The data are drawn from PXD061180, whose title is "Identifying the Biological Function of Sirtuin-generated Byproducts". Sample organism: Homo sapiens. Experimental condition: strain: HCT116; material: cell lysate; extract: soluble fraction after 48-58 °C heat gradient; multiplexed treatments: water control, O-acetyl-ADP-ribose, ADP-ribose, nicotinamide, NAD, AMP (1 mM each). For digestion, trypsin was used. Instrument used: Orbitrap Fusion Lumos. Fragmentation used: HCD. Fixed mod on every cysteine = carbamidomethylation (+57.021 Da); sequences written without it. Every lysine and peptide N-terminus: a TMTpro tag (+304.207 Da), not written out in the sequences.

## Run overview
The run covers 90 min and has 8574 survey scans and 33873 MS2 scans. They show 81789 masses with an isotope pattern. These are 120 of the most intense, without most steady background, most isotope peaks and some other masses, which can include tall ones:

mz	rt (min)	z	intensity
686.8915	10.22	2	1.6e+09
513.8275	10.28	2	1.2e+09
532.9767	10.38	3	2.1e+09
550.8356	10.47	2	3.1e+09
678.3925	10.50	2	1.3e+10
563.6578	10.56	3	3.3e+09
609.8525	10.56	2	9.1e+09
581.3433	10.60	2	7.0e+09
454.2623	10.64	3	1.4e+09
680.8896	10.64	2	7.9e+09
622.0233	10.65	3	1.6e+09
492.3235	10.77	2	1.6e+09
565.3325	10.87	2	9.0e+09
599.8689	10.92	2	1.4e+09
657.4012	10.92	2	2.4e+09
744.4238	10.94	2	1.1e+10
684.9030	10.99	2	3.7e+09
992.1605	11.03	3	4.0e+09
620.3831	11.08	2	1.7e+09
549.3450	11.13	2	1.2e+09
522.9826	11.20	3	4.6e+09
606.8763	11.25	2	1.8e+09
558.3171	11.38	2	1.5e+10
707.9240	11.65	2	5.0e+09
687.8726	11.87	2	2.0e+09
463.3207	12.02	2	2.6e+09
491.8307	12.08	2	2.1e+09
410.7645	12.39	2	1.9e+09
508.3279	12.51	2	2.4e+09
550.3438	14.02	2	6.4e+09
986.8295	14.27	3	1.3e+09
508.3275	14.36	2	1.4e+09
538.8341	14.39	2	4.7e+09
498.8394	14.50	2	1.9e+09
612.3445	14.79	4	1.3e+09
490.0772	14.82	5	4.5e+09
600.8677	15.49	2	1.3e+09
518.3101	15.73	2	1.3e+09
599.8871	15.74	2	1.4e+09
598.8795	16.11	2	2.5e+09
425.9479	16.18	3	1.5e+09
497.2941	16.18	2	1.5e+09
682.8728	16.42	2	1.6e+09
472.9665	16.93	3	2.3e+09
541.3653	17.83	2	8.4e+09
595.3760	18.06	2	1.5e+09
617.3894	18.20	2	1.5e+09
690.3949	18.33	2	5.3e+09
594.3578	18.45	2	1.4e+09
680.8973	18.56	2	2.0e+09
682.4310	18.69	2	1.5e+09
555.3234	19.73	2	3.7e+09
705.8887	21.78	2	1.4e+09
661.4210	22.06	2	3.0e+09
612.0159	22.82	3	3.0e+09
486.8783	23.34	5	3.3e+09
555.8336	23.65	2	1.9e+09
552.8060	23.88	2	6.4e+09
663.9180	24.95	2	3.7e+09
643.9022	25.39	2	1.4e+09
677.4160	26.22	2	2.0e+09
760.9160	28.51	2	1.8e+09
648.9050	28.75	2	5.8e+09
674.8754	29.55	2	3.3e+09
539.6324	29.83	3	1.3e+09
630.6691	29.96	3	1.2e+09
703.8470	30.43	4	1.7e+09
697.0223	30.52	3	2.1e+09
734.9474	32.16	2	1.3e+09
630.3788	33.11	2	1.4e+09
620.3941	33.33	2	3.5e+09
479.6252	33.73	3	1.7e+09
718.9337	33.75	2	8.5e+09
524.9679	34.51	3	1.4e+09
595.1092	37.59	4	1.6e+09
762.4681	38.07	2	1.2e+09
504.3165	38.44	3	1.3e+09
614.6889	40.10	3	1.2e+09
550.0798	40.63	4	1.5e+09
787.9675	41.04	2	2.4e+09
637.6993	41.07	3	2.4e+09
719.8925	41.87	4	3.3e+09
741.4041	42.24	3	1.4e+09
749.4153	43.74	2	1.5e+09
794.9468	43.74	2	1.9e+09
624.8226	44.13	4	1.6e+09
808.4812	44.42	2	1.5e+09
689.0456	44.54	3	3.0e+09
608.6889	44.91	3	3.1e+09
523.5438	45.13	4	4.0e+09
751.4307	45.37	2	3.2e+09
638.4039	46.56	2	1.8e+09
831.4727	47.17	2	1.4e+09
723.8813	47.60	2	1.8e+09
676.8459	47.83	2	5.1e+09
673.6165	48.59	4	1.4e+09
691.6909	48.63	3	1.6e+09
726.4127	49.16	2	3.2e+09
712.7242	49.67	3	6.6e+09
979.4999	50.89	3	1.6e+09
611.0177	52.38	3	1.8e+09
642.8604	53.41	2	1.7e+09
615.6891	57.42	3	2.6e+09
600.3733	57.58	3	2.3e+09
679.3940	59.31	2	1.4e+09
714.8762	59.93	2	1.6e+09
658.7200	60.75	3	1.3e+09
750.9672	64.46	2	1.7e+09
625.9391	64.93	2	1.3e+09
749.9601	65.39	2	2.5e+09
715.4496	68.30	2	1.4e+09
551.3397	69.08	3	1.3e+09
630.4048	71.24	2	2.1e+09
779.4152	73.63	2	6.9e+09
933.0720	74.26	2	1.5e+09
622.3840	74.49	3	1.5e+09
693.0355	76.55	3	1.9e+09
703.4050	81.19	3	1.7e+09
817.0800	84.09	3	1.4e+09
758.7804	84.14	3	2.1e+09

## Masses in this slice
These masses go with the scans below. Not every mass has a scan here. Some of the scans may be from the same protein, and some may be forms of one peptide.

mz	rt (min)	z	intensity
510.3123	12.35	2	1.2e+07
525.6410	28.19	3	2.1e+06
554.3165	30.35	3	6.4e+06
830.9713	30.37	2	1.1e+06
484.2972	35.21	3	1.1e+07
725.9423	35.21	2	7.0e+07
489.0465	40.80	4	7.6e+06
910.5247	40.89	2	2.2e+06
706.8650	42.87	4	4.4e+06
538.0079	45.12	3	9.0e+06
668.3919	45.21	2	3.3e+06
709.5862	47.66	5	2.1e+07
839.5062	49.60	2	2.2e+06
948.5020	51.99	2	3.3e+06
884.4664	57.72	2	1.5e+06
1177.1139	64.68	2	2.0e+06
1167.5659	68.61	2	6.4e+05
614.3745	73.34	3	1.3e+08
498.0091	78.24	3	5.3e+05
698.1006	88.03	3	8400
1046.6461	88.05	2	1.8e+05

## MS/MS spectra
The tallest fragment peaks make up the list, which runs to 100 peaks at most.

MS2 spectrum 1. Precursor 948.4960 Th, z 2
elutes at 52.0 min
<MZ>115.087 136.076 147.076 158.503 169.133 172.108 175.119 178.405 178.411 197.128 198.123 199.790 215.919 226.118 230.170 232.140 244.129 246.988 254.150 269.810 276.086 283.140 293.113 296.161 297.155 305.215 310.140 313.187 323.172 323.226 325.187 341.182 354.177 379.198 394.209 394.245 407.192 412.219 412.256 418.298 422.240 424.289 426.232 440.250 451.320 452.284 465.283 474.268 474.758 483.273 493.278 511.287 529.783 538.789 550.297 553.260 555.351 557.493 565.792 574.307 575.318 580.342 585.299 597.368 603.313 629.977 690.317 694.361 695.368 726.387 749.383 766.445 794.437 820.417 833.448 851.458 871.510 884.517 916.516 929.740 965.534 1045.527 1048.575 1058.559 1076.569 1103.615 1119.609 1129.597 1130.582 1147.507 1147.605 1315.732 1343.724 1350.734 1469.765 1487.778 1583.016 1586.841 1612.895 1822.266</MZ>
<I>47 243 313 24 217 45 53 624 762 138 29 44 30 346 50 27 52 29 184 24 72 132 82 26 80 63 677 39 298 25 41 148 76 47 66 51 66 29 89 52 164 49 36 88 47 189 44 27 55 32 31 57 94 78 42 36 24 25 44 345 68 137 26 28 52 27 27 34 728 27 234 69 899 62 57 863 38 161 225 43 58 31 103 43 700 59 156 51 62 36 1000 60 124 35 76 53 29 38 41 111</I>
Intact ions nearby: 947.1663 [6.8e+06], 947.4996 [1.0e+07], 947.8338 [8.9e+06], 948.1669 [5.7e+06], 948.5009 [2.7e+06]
Best hit: FQDVGPQAPVGSVYQ
Confidence: almost certain
Source protein: Drebrin-like protein (DBNL, Q9UJU6)
Fragment annotation:
mz,ion
147.076,y1+
310.140,y2+
553.260,y5+
749.383,y7+
820.417,y8+
1045.527,y10+
452.284,b1+
580.342,b2+
695.368,b3+
794.437,b4+
851.458,b5+
1076.569,b7+
1147.605,b8+
1343.724,b10+
1487.778,b12+
1586.841,b13+
293.113,y2-NH3+
833.448,b5-H2O+
1058.559,b7-H2O+
1129.597,b8-H2O+
1130.582,b8-NH3+
1469.765,b12-H2O+
424.289,a1+
766.445,a4+
1048.575,a7+
1119.609,a8+
1315.732,a10+
169.133,int(PV-CO)
197.128,int(PV)
198.123,int(PQ-CO)
226.118,int(PQ)
244.129,int(VGS)
254.150,int(VGP)
283.140,int(GPQ)
297.155,int(PQA)
325.187,int(APVG)
341.182,int(PVGS)
354.177,int(GPQA)
394.209,int(PQAP)
407.192,int(GSVY)
440.250,int(PVGSV)
493.278,int(PQAPV)
550.297,int(PQAPVG)
603.313,int(PVGSVY)
136.076,immonium Y
305.215,tag ion

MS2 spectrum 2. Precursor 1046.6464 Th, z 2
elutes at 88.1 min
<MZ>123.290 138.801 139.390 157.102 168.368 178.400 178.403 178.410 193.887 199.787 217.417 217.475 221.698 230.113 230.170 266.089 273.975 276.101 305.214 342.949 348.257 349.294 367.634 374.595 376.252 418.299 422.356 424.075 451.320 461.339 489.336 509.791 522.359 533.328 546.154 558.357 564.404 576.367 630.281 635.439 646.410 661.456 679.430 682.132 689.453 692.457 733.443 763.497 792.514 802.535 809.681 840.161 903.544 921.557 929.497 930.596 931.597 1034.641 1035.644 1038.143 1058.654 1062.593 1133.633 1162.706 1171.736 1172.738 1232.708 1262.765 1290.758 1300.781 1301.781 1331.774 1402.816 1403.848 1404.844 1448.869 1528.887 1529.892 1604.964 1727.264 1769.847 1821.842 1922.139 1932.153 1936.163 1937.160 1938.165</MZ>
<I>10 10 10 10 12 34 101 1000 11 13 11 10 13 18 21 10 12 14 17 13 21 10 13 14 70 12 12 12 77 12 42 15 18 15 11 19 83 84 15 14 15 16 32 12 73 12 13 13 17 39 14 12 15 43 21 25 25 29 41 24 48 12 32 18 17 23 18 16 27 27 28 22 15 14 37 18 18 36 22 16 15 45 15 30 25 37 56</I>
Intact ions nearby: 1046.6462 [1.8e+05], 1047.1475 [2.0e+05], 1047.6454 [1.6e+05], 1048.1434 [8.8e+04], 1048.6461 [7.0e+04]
Best hit: AISILQQIELDLK
Confidence: almost certain
Source protein: Eukaryotic initiation factor 4A-I (EIF4A1, P60842)
Fragment annotation:
mz,ion
451.320,y1+
564.404,y2+
679.430,y3+
792.514,y4+
921.557,y5+
1034.641,y6+
1162.706,y7+
1290.758,y8+
1403.848,y9+
376.252,b1+
489.336,b2+
576.367,b3+
689.453,b4+
802.535,b5+
930.596,b6+
1058.654,b7+
1171.736,b8+
1300.781,b9+
1528.887,b11+
903.544,y5-H2O+
558.357,b3-H2O+
348.257,a1+
461.339,a2+
661.456,a4+
1038.143,prec-NH3++
305.214,tag ion
931.597,b6+ isotope
1172.738,b8+ isotope
1301.781,b9+ isotope

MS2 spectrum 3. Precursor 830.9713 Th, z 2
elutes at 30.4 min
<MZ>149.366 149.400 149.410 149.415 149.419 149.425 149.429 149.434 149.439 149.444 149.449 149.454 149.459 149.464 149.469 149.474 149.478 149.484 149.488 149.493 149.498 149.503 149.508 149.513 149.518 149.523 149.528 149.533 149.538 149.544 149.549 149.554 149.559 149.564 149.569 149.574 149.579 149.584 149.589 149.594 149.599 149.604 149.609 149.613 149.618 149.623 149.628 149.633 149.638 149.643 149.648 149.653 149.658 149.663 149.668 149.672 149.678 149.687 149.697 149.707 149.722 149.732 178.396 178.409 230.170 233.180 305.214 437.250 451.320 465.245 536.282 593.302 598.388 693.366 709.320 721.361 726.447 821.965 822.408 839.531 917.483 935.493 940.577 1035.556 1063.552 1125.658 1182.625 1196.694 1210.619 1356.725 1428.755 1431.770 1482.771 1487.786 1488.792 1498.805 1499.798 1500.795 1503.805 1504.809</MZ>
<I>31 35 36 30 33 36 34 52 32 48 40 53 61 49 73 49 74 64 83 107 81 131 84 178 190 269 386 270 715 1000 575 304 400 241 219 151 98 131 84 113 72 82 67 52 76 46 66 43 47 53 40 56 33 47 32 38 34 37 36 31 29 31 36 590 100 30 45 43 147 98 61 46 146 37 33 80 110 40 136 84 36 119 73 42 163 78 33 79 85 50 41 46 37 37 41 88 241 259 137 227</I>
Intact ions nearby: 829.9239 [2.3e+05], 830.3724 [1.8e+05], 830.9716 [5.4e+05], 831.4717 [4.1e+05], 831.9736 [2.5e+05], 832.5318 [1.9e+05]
Best hit: CAGQTLQFK
Confidence: highly likely
Source protein: NHL repeat-containing protein 2 (NHLRC2, Q8NBF2)
Fragment annotation:
mz,ion
451.320,y1+
598.388,y2+
726.447,y3+
839.531,y4+
940.577,y5+
1125.658,y7+
1196.694,y8+
465.245,b1+
536.282,b2+
593.302,b3+
721.361,b4+
822.408,b5+
935.493,b6+
1063.552,b7+
1210.619,b8+
917.483,b6-H2O+
437.250,a1+
693.366,a4+
1035.556,a7+
1182.625,a8+
821.965,prec-H2O++
305.214,tag ion

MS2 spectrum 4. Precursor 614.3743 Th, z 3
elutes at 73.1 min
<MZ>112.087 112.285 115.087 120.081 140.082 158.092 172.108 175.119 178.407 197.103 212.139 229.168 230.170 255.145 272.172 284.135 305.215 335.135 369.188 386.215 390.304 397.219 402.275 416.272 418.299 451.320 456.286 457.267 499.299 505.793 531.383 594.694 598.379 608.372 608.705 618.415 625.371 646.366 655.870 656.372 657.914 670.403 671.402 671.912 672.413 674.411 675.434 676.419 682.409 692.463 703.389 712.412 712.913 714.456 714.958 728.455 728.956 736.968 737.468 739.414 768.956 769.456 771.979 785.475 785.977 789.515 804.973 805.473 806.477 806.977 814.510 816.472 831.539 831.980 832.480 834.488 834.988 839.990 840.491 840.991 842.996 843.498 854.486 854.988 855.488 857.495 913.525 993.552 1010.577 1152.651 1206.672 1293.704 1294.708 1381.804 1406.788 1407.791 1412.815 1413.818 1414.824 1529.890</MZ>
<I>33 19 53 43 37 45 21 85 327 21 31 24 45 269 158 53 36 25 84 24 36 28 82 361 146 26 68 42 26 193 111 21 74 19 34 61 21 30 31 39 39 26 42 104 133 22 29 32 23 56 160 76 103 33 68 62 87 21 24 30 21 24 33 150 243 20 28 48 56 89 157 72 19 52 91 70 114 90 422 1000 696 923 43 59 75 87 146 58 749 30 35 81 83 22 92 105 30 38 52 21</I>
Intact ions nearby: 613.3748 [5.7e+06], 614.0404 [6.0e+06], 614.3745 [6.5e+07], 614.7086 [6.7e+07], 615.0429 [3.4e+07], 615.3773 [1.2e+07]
Best hit: ILSGRPPLGFLNPR
Confidence: almost certain
Source protein: Tripeptidyl-peptidase 1 (TPP1, O14773)
Fragment annotation:
mz,ion
175.119,y1+
272.172,y2+
386.215,y3+
499.299,y4+
646.366,y5+
703.389,y6+
816.472,y7+
913.525,y8+
457.267,y8++
1010.577,y9+
505.793,y9++
655.870,y12++
712.412,y13++
418.299,b1+
531.383,b2+
618.415,b3+
675.434,b4+
831.539,b5+
416.272,b5++
598.379,b9++
671.912,b10++
728.455,b11++
785.475,b12++
158.092,y1-NH3+
255.145,y2-NH3+
369.188,y3-NH3+
993.552,y9-NH3+
1206.672,y11-NH3+
1293.704,y12-NH3+
1406.788,y13-NH3+
814.510,b5-NH3+
456.286,b6-NH3++
390.304,a1+
608.372,prec-H2O+++
608.705,prec-NH3+++
625.371,int(PPLGFL)
112.087,immonium R-NH3
120.081,immonium F
305.215,tag ion
656.372,y12++ isotope
672.413,b10++ isotope
712.913,y13++ isotope
728.956,b11++ isotope
785.977,b12++ isotope
1294.708,y12-NH3+ isotope
1407.791,y13-NH3+ isotope

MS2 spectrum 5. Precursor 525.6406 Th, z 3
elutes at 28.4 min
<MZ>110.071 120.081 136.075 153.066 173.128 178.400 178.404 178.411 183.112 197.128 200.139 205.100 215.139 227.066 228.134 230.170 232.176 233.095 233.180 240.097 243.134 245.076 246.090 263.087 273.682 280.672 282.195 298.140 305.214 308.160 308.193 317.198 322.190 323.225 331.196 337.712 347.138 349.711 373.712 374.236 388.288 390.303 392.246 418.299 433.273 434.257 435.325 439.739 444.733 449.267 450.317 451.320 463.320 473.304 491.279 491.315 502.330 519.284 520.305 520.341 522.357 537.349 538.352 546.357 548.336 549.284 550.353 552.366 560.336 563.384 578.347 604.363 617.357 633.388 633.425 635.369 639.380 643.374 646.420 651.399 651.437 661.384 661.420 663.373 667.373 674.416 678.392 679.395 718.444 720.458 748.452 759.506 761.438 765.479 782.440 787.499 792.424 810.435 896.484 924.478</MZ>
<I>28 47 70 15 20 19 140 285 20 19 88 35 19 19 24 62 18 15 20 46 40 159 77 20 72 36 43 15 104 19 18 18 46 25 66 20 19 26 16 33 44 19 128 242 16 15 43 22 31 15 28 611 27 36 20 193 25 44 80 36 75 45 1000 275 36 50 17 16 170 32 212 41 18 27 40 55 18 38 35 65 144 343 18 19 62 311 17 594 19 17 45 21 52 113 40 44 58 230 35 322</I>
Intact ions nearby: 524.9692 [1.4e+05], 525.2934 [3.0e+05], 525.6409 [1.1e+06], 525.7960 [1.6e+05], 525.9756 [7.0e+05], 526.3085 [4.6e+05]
Best hit: SVSTMNLSK
Confidence: almost certain
Source protein: Ensconsin (MAP7, Q14244)
Fragment annotation:
mz,ion
451.320,y1+
538.352,y2+
651.437,y3+
765.479,y4+
392.246,b1+
491.315,b2+
578.347,b3+
679.395,b4+
810.435,b5+
924.478,b6+
520.341,y2-H2O+
633.425,y3-H2O+
748.452,y4-NH3+
374.236,y4-H2O++
473.304,b2-H2O+
560.336,b3-H2O+
661.384,b4-H2O+
792.424,b5-H2O+
463.320,a2+
550.353,a3+
651.399,a4+
782.440,a5+
896.484,a6+
200.139,int(NL-CO)
205.100,int(TM-CO)
228.134,int(NL)
233.095,int(TM)
246.090,int(MN)
347.138,int(TMN)
305.214,tag ion

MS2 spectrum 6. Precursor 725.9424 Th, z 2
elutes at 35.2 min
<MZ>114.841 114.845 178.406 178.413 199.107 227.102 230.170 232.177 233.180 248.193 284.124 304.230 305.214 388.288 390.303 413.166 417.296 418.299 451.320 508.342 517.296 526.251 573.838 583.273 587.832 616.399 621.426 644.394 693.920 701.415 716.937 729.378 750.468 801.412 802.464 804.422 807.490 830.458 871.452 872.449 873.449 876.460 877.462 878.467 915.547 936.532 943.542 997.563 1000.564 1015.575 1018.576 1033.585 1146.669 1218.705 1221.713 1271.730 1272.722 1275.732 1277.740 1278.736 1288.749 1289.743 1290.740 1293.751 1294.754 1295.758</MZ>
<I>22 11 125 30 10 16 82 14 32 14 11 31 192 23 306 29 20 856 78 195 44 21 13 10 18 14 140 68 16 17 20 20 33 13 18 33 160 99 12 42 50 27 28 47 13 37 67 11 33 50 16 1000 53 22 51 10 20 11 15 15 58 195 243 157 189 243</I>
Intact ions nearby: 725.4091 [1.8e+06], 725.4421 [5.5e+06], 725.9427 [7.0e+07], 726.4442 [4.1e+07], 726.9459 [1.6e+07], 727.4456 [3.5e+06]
Best hit: LPEGELGK
Confidence: almost certain
Source protein: Eukaryotic translation initiation factor 5A-2 (EIF5A2, Q9GZV4)
Fragment annotation:
mz,ion
451.320,y1+
508.342,y2+
621.426,y3+
750.468,y4+
807.490,y5+
936.532,y6+
1033.585,y7+
517.296,y7++
418.299,b1+
644.394,b3+
701.415,b4+
830.458,b5+
943.542,b6+
1000.564,b7+
1015.575,y7-H2O+
390.303,a1+
616.399,a3+
802.464,a5+
915.547,a6+
716.937,prec-H2O++
199.107,int(PE-CO)
227.102,int(PE)
284.124,int(PEG)
413.166,int(PEGE)
526.251,int(PEGEL)
583.273,int(PEGELG)
305.214,tag ion

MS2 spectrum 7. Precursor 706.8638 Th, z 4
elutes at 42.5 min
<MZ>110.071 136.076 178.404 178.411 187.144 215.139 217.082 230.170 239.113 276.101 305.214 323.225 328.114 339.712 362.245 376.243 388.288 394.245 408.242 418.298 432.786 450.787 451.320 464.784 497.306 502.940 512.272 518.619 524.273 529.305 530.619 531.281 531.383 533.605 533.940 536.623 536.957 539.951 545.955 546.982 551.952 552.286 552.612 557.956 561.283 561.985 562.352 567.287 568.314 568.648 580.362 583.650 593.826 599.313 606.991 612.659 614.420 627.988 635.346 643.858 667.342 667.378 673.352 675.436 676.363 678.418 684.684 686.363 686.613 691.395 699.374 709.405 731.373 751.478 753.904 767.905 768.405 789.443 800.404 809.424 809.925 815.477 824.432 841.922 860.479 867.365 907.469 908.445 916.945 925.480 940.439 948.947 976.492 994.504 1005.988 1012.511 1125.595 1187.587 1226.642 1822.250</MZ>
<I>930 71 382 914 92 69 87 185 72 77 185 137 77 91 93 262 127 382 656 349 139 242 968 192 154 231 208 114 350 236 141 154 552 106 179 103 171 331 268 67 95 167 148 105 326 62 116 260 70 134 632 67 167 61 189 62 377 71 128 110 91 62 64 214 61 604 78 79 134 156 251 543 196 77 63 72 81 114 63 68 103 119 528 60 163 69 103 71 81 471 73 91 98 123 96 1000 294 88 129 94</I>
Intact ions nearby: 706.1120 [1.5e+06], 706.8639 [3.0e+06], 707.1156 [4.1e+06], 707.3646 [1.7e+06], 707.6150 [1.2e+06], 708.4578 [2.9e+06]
Best hit: LLM(+15.99)HLEEM(+15.99)QHTISTDEEK
Confidence: almost certain
Source protein: Rho guanine nucleotide exchange factor 1 (ARHGEF1, Q92888)
Fragment annotation:
mz,ion
451.320,y1+
580.362,y2+
709.405,y3+
824.432,y4+
925.480,y5+
1012.511,y6+
1125.595,y7+
1226.642,y8+
948.947,y13++
418.298,b1+
531.383,b2+
678.418,b3+
815.477,b4+
408.242,b4++
464.784,b5++
529.305,b6++
593.826,b7++
667.342,b8++
731.373,b9++
533.605,b10+++
567.287,b11+++
562.352,y2-H2O+
691.395,y3-H2O+
907.469,y5-H2O+
908.445,y5-NH3+
994.504,y6-H2O+
673.352,y9-H2O++
916.945,y13-CH4SO++
940.439,y13-NH3++
614.420,b3-CH4SO+
751.478,b4-CH4SO+
841.922,b11-NH3++
187.144,int(TI-CO)
215.139,int(TI)
217.082,int(TD)
239.113,int(HT)
276.101,int(M(+15.99)Q)
110.071,immonium H
305.214,tag ion
533.940,b10+++ isotope

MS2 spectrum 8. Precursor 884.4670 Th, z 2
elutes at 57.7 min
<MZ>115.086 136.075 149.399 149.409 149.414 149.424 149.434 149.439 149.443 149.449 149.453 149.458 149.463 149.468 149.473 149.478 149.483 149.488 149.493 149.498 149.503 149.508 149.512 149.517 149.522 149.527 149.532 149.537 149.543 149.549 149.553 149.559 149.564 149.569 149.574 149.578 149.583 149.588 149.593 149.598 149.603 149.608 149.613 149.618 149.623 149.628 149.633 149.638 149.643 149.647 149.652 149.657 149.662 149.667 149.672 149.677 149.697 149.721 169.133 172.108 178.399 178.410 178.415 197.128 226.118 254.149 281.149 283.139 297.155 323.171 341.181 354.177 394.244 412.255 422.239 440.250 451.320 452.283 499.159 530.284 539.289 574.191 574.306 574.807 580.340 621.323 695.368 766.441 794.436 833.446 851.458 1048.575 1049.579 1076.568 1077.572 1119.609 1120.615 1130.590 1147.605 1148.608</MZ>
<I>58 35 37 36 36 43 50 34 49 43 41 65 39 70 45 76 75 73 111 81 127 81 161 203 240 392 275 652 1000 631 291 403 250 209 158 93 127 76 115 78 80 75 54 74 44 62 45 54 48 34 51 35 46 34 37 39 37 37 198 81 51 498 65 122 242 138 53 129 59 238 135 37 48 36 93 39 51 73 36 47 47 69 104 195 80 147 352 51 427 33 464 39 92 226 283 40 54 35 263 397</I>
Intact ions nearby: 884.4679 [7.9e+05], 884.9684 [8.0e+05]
Relative to scan 1, the neutral mass is about 128.06 Da lighter. Shared peaks include that scan's b1+, b2+, b3+, b4+, b5+, b7+ and b8+. Shifted by that mass: scan 1's y7+ to 621.323 (y6+ here).
Best hit: FQDVGPQAPVGSVY
Confidence: almost certain
Source protein: Drebrin-like protein (DBNL, Q9UJU6)
Fragment annotation:
mz,ion
281.149,y2+
621.323,y6+
452.283,b1+
580.340,b2+
695.368,b3+
794.436,b4+
851.458,b5+
1076.568,b7+
1147.605,b8+
833.446,b5-H2O+
766.441,a4+
1048.575,a7+
1119.609,a8+
136.075,immonium Y
1077.572,b7+ isotope
1120.615,a8+ isotope

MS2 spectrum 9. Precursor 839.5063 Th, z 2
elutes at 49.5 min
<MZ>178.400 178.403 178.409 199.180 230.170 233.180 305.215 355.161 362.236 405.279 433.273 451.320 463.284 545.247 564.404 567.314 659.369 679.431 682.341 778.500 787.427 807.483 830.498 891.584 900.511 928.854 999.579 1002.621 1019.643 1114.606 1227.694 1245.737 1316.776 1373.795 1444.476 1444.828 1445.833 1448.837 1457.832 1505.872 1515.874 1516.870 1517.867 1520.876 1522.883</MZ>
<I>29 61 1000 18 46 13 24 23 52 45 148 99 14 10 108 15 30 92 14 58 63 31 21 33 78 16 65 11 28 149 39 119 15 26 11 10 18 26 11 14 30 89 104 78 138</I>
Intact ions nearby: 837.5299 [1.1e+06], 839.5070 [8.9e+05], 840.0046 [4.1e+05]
Best hit: GAPEQLVDLK
Confidence: almost certain
Source protein: E3 ubiquitin/ISG15 ligase TRIM25 (TRIM25, Q14258)
Fragment annotation:
mz,ion
451.320,y1+
564.404,y2+
679.431,y3+
778.500,y4+
891.584,y5+
1019.643,y6+
1245.737,y8+
1316.776,y9+
362.236,b1+
433.273,b2+
659.369,b4+
787.427,b5+
900.511,b6+
999.579,b7+
1114.606,b8+
1227.694,b9+
1002.621,y6-NH3+
405.279,a2+
830.498,prec-H2O++
355.161,int(PEQ)
567.314,int(PEQLV)
682.341,int(PEQLVD)
305.215,tag ion

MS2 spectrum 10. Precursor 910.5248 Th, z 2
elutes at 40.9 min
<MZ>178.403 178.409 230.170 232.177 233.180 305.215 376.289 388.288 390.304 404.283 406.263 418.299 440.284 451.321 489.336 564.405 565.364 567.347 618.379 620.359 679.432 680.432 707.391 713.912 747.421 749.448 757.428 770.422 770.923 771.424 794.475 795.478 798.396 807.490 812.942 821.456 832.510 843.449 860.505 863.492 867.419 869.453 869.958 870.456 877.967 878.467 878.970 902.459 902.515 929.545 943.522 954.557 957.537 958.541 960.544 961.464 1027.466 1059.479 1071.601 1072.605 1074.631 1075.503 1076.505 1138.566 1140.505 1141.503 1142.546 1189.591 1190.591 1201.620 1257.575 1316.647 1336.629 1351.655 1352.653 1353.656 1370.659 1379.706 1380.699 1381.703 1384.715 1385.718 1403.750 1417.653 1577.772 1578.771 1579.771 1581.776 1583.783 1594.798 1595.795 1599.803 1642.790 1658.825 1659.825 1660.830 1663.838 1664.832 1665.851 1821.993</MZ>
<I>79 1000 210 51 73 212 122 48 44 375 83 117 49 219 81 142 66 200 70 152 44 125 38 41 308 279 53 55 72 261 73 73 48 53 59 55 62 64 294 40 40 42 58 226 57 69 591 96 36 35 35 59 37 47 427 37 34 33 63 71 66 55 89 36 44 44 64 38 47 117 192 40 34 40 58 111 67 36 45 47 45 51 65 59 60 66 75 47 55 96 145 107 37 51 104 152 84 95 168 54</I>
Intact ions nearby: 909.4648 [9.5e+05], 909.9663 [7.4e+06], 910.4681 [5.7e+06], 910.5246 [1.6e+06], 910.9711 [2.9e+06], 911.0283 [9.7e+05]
Best hit: LAEEIPNPSNK
Confidence: almost certain
Source protein: Importin-13 (IPO13, O94829)
Fragment annotation:
mz,ion
451.321,y1+
565.364,y2+
749.448,y4+
863.492,y5+
960.544,y6+
418.299,b1+
489.336,b2+
618.379,b3+
747.421,b4+
860.505,b5+
1071.601,b7+
943.522,y6-NH3+
1385.718,y10-NH3+
390.304,a1+
832.510,a5+
305.215,tag ion
1072.605,b7+ isotope
Further peaks fit a co-eluting peptide: TVDSCFQDLK, 2+, precursor 910.99. Ions: y2+ 564.405, b3+ 620.359, y3+ 679.432, b4+ 707.391, y4+ 807.490, b5+ 867.419, y5+ 954.557, b7+ 1142.546, y7+ 1201.620, b8+ 1257.575, y8+ 1316.647, b9+ 1370.659

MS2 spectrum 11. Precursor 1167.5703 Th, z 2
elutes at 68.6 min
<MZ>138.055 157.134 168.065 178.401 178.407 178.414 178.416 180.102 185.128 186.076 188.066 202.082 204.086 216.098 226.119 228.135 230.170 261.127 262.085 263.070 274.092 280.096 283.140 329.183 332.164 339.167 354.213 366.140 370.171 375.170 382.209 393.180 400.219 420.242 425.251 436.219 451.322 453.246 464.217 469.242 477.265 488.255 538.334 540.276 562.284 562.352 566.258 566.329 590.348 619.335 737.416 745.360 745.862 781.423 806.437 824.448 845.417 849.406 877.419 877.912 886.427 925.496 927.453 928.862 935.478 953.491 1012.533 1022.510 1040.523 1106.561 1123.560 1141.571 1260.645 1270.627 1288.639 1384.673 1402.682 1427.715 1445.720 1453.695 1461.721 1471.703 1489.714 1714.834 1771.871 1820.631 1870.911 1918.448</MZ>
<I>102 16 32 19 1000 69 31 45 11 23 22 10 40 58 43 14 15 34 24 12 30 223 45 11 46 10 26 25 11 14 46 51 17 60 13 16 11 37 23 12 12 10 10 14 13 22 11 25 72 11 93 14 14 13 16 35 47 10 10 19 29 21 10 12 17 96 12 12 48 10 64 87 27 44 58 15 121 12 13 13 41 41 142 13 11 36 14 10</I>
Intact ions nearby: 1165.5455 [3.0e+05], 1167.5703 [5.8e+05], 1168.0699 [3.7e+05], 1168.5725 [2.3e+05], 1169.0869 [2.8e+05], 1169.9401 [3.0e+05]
Best hit: DGIFSESTFNSPQGVAIM(+15.99)N
Confidence: almost certain
Source protein: NHL repeat-containing protein 2 (NHLRC2, Q8NBF2)
Fragment annotation:
mz,ion
280.096,y2+
393.180,y3+
464.217,y4+
845.417,y8+
420.242,b1+
477.265,b2+
590.348,b3+
737.416,b4+
824.448,b5+
953.491,b6+
1040.523,b7+
1141.571,b8+
1288.639,b9+
1402.682,b10+
1489.714,b11+
1714.834,b13+
1870.911,b15+
216.098,y2-CH4SO+
262.085,y2-H2O+
263.070,y2-NH3+
329.183,y3-CH4SO+
375.170,y3-H2O+
400.219,y4-CH4SO+
781.423,y8-CH4SO+
806.437,b5-H2O+
935.478,b6-H2O+
1022.510,b7-H2O+
1123.560,b8-H2O+
1270.627,b9-H2O+
1384.673,b10-H2O+
1471.703,b11-H2O+
562.352,a3+
925.496,a6+
1012.533,a7+
1260.645,a9+
1461.721,a11+
228.135,int(GVA)
283.140,int(PQG)
332.164,int(AIM(+15.99))
370.171,int(SPQG)
382.209,int(PQGV)
453.246,int(PQGVA)
566.329,int(PQGVAI)

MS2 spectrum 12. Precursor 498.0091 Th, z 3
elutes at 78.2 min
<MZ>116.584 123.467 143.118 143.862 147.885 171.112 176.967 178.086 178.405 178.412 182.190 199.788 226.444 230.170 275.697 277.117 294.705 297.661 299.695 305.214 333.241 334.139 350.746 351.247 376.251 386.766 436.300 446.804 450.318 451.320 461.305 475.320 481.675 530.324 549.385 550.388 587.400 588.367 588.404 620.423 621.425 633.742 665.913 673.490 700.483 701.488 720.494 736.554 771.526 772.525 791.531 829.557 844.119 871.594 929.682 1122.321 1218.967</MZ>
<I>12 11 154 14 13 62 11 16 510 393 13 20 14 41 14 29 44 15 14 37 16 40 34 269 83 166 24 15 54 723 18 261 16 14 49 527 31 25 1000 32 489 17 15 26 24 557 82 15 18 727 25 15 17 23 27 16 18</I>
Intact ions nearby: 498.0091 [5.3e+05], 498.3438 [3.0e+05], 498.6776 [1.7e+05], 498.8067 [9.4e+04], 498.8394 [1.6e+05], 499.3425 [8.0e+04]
Best hit: AVLLAVAVK
Confidence: almost certain
Source protein: Proteasome assembly chaperone 3 (PSMG3, Q9BT73)
Fragment annotation:
mz,ion
451.320,y1+
550.388,y2+
275.697,y2++
621.425,y3+
720.494,y4+
791.531,y5+
376.251,b1+
475.320,b2+
588.404,b3+
701.488,b4+
772.525,b5+
871.594,b6+
673.490,a4+
143.118,int(AV-CO)
171.112,int(AV)
305.214,tag ion

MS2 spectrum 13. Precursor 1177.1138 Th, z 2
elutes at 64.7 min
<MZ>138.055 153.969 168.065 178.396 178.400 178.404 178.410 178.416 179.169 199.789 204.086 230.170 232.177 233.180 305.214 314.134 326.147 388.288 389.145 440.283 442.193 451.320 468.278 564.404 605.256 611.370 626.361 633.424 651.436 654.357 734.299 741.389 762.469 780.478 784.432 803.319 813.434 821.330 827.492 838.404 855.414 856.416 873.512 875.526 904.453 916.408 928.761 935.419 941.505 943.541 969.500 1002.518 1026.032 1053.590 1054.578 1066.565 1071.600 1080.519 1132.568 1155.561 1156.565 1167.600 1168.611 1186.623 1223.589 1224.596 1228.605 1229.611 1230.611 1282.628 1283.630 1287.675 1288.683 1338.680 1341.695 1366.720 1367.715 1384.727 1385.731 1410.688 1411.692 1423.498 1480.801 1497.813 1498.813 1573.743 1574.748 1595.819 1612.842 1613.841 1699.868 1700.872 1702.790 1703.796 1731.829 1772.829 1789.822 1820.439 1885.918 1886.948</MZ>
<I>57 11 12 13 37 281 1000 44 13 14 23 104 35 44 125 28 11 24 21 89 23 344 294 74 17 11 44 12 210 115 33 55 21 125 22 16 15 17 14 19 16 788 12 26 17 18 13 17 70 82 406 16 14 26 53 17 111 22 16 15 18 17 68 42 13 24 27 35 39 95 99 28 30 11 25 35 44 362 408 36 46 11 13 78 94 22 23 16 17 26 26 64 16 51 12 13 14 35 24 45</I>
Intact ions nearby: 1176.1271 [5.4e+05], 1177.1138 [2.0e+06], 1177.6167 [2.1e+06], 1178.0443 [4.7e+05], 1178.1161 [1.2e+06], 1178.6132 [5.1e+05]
Best hit: YWSDIPTDQYESLK
Confidence: almost certain
Source protein: Importin-13 (IPO13, O94829)
Fragment annotation:
mz,ion
451.320,y1+
564.404,y2+
651.436,y3+
780.478,y4+
943.541,y5+
1071.600,y6+
1186.623,y7+
1287.675,y8+
1384.727,y9+
1497.813,y10+
1612.842,y11+
1699.868,y12+
468.278,b1+
654.357,b2+
741.389,b3+
856.416,b4+
969.500,b5+
1167.600,b7+
1282.628,b8+
1410.688,b9+
1573.743,b10+
1702.790,b11+
1789.822,b12+
633.424,y3-H2O+
762.469,y4-H2O+
1053.590,y6-H2O+
1054.578,y6-NH3+
1366.720,y9-H2O+
1595.819,y11-NH3+
838.404,b4-H2O+
440.283,a1+
626.361,a2+
941.505,a5+
1168.611,prec-NH3++
314.134,int(PTD)
389.145,int(WSD)
442.193,int(PTDQ)
605.256,int(PTDQY)
734.299,int(PTDQYE)
305.214,tag ion
1283.630,b8+ isotope
1288.683,y8+ isotope
1367.715,y9-H2O+ isotope
1385.731,y9+ isotope
1411.692,b9+ isotope
1498.813,y10+ isotope
1574.748,b10+ isotope
1613.841,y11+ isotope

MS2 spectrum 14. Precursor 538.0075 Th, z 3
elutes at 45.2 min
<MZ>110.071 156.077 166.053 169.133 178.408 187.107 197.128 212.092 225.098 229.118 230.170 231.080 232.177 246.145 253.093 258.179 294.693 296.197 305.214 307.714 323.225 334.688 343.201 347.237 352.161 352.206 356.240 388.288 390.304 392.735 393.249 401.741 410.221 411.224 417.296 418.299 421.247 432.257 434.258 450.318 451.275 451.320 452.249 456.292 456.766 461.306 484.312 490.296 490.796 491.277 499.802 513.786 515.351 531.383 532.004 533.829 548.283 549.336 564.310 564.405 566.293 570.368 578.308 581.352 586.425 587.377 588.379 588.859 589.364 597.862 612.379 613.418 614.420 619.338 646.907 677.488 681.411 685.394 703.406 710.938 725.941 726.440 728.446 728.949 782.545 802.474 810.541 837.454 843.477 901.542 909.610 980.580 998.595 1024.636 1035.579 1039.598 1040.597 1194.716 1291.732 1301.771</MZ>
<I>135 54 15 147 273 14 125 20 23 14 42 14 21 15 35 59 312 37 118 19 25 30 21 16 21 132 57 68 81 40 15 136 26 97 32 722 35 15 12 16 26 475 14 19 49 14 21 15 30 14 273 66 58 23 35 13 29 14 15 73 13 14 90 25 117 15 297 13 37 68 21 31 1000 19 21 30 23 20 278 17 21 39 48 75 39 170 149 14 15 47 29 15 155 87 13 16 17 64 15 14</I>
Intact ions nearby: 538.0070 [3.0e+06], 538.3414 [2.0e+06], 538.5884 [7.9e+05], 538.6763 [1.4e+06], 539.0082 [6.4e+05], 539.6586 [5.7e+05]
Best hit: LPVPVVDHK
Confidence: almost certain
Source protein: Tripartite motif-containing protein 3 (TRIM3, O75382)
Fragment annotation:
mz,ion
451.320,y1+
588.379,y2+
294.693,y2++
703.406,y3+
352.206,y3++
802.474,y4+
401.741,y4++
901.542,y5+
451.275,y5++
998.595,y6+
499.802,y6++
549.336,y7++
1194.716,y8+
597.862,y8++
418.299,b1+
515.351,b2+
614.420,b3+
810.541,b5+
909.610,b6+
1024.636,b7+
581.352,b8++
570.368,y2-H2O+
685.394,y3-H2O+
343.201,y3-H2O++
392.735,y4-H2O++
980.580,y6-H2O+
490.796,y6-H2O++
588.859,y8-H2O++
390.304,a1+
586.425,a3+
782.545,a5+
532.004,prec-H2O+++
169.133,int(PV-CO)
197.128,int(PV)
225.098,int(DH-CO)
253.093,int(DH)
296.197,int(VPV)
352.161,int(VDH)
393.249,int(PVPV)
411.224,int(PVVD)
548.283,int(PVVDH)
110.071,immonium H
305.214,tag ion

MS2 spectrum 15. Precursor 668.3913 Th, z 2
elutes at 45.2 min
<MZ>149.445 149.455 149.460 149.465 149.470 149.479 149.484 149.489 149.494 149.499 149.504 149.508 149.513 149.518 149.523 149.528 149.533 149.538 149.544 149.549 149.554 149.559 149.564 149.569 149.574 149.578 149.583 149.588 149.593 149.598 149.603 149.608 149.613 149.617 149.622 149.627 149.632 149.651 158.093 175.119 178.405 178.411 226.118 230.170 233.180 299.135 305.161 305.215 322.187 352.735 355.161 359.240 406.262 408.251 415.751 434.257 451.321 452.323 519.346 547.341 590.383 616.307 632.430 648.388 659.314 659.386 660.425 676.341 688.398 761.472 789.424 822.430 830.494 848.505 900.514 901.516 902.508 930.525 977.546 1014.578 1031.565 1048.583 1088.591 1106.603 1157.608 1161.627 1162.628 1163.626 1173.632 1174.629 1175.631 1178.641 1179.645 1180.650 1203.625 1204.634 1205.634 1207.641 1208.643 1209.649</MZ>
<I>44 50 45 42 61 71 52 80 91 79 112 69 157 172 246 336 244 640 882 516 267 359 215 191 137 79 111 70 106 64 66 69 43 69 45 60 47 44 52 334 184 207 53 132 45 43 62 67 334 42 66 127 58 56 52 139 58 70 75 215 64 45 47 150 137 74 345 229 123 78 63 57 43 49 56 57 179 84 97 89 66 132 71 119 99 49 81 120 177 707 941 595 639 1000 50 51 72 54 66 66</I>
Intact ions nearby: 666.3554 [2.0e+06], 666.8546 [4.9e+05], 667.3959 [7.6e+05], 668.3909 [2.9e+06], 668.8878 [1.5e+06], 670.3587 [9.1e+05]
Best hit: TLELSEALR
Confidence: highly likely
Source protein: Pericentrin (PCNT, O95613)
Fragment annotation:
mz,ion
175.119,y1+
359.240,y3+
688.398,y6+
930.525,y8+
406.262,b1+
519.346,b2+
648.388,b3+
761.472,b4+
848.505,b5+
977.546,b6+
1048.583,b7+
158.093,y1-NH3+
830.494,b5-H2O+
659.386,prec-H2O++
305.215,tag ion

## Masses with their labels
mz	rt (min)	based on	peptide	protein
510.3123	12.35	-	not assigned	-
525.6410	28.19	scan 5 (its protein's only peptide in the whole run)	SVSTMNLSK	MAP7 (rests on one peptide)
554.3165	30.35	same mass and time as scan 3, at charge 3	CAGQTLQFK	NHLRC2
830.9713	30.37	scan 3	CAGQTLQFK	NHLRC2
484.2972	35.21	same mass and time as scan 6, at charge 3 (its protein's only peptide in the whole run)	LPEGELGK	EIF5A2 (rests on one peptide)
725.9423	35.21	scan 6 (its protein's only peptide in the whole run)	LPEGELGK	EIF5A2 (rests on one peptide)
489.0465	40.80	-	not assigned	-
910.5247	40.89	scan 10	LAEEIPNPSNK	IPO13
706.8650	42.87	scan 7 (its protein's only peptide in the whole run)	LLM(+15.99)HLEEM(+15.99)QHTISTDEEK	ARHGEF1 (rests on one peptide)
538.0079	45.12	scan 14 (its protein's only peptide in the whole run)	LPVPVVDHK	TRIM3 (rests on one peptide)
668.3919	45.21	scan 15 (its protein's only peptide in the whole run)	TLELSEALR	PCNT (rests on one peptide)
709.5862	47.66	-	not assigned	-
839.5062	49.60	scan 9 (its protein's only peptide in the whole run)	GAPEQLVDLK	TRIM25 (rests on one peptide)
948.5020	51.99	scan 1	FQDVGPQAPVGSVYQ	DBNL
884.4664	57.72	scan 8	FQDVGPQAPVGSVY	DBNL
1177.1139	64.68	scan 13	YWSDIPTDQYESLK	IPO13
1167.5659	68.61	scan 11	DGIFSESTFNSPQGVAIM(+15.99)N	NHLRC2
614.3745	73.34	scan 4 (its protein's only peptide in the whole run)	ILSGRPPLGFLNPR	TPP1 (rests on one peptide)
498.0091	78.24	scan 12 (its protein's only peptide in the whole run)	AVLLAVAVK	PSMG3 (rests on one peptide)
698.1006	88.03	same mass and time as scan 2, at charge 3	AISILQQIELDLK	EIF4A1
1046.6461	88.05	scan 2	AISILQQIELDLK	EIF4A1

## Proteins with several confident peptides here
- Scans 1 and 8: 2 peptides of Drebrin-like protein (DBNL, Q9UJU6). These scans cover residues 149-163 of its 430 residues.
- Scans 3 and 11: 2 peptides of NHL repeat-containing protein 2 (NHLRC2, Q8NBF2). These scans cover residues 270-288 and 609-617 of its 726 residues.
- Scans 10 and 13: 2 peptides of Importin-13 (IPO13, O94829). These scans cover residues 89-102 and 624-634 of its 963 residues.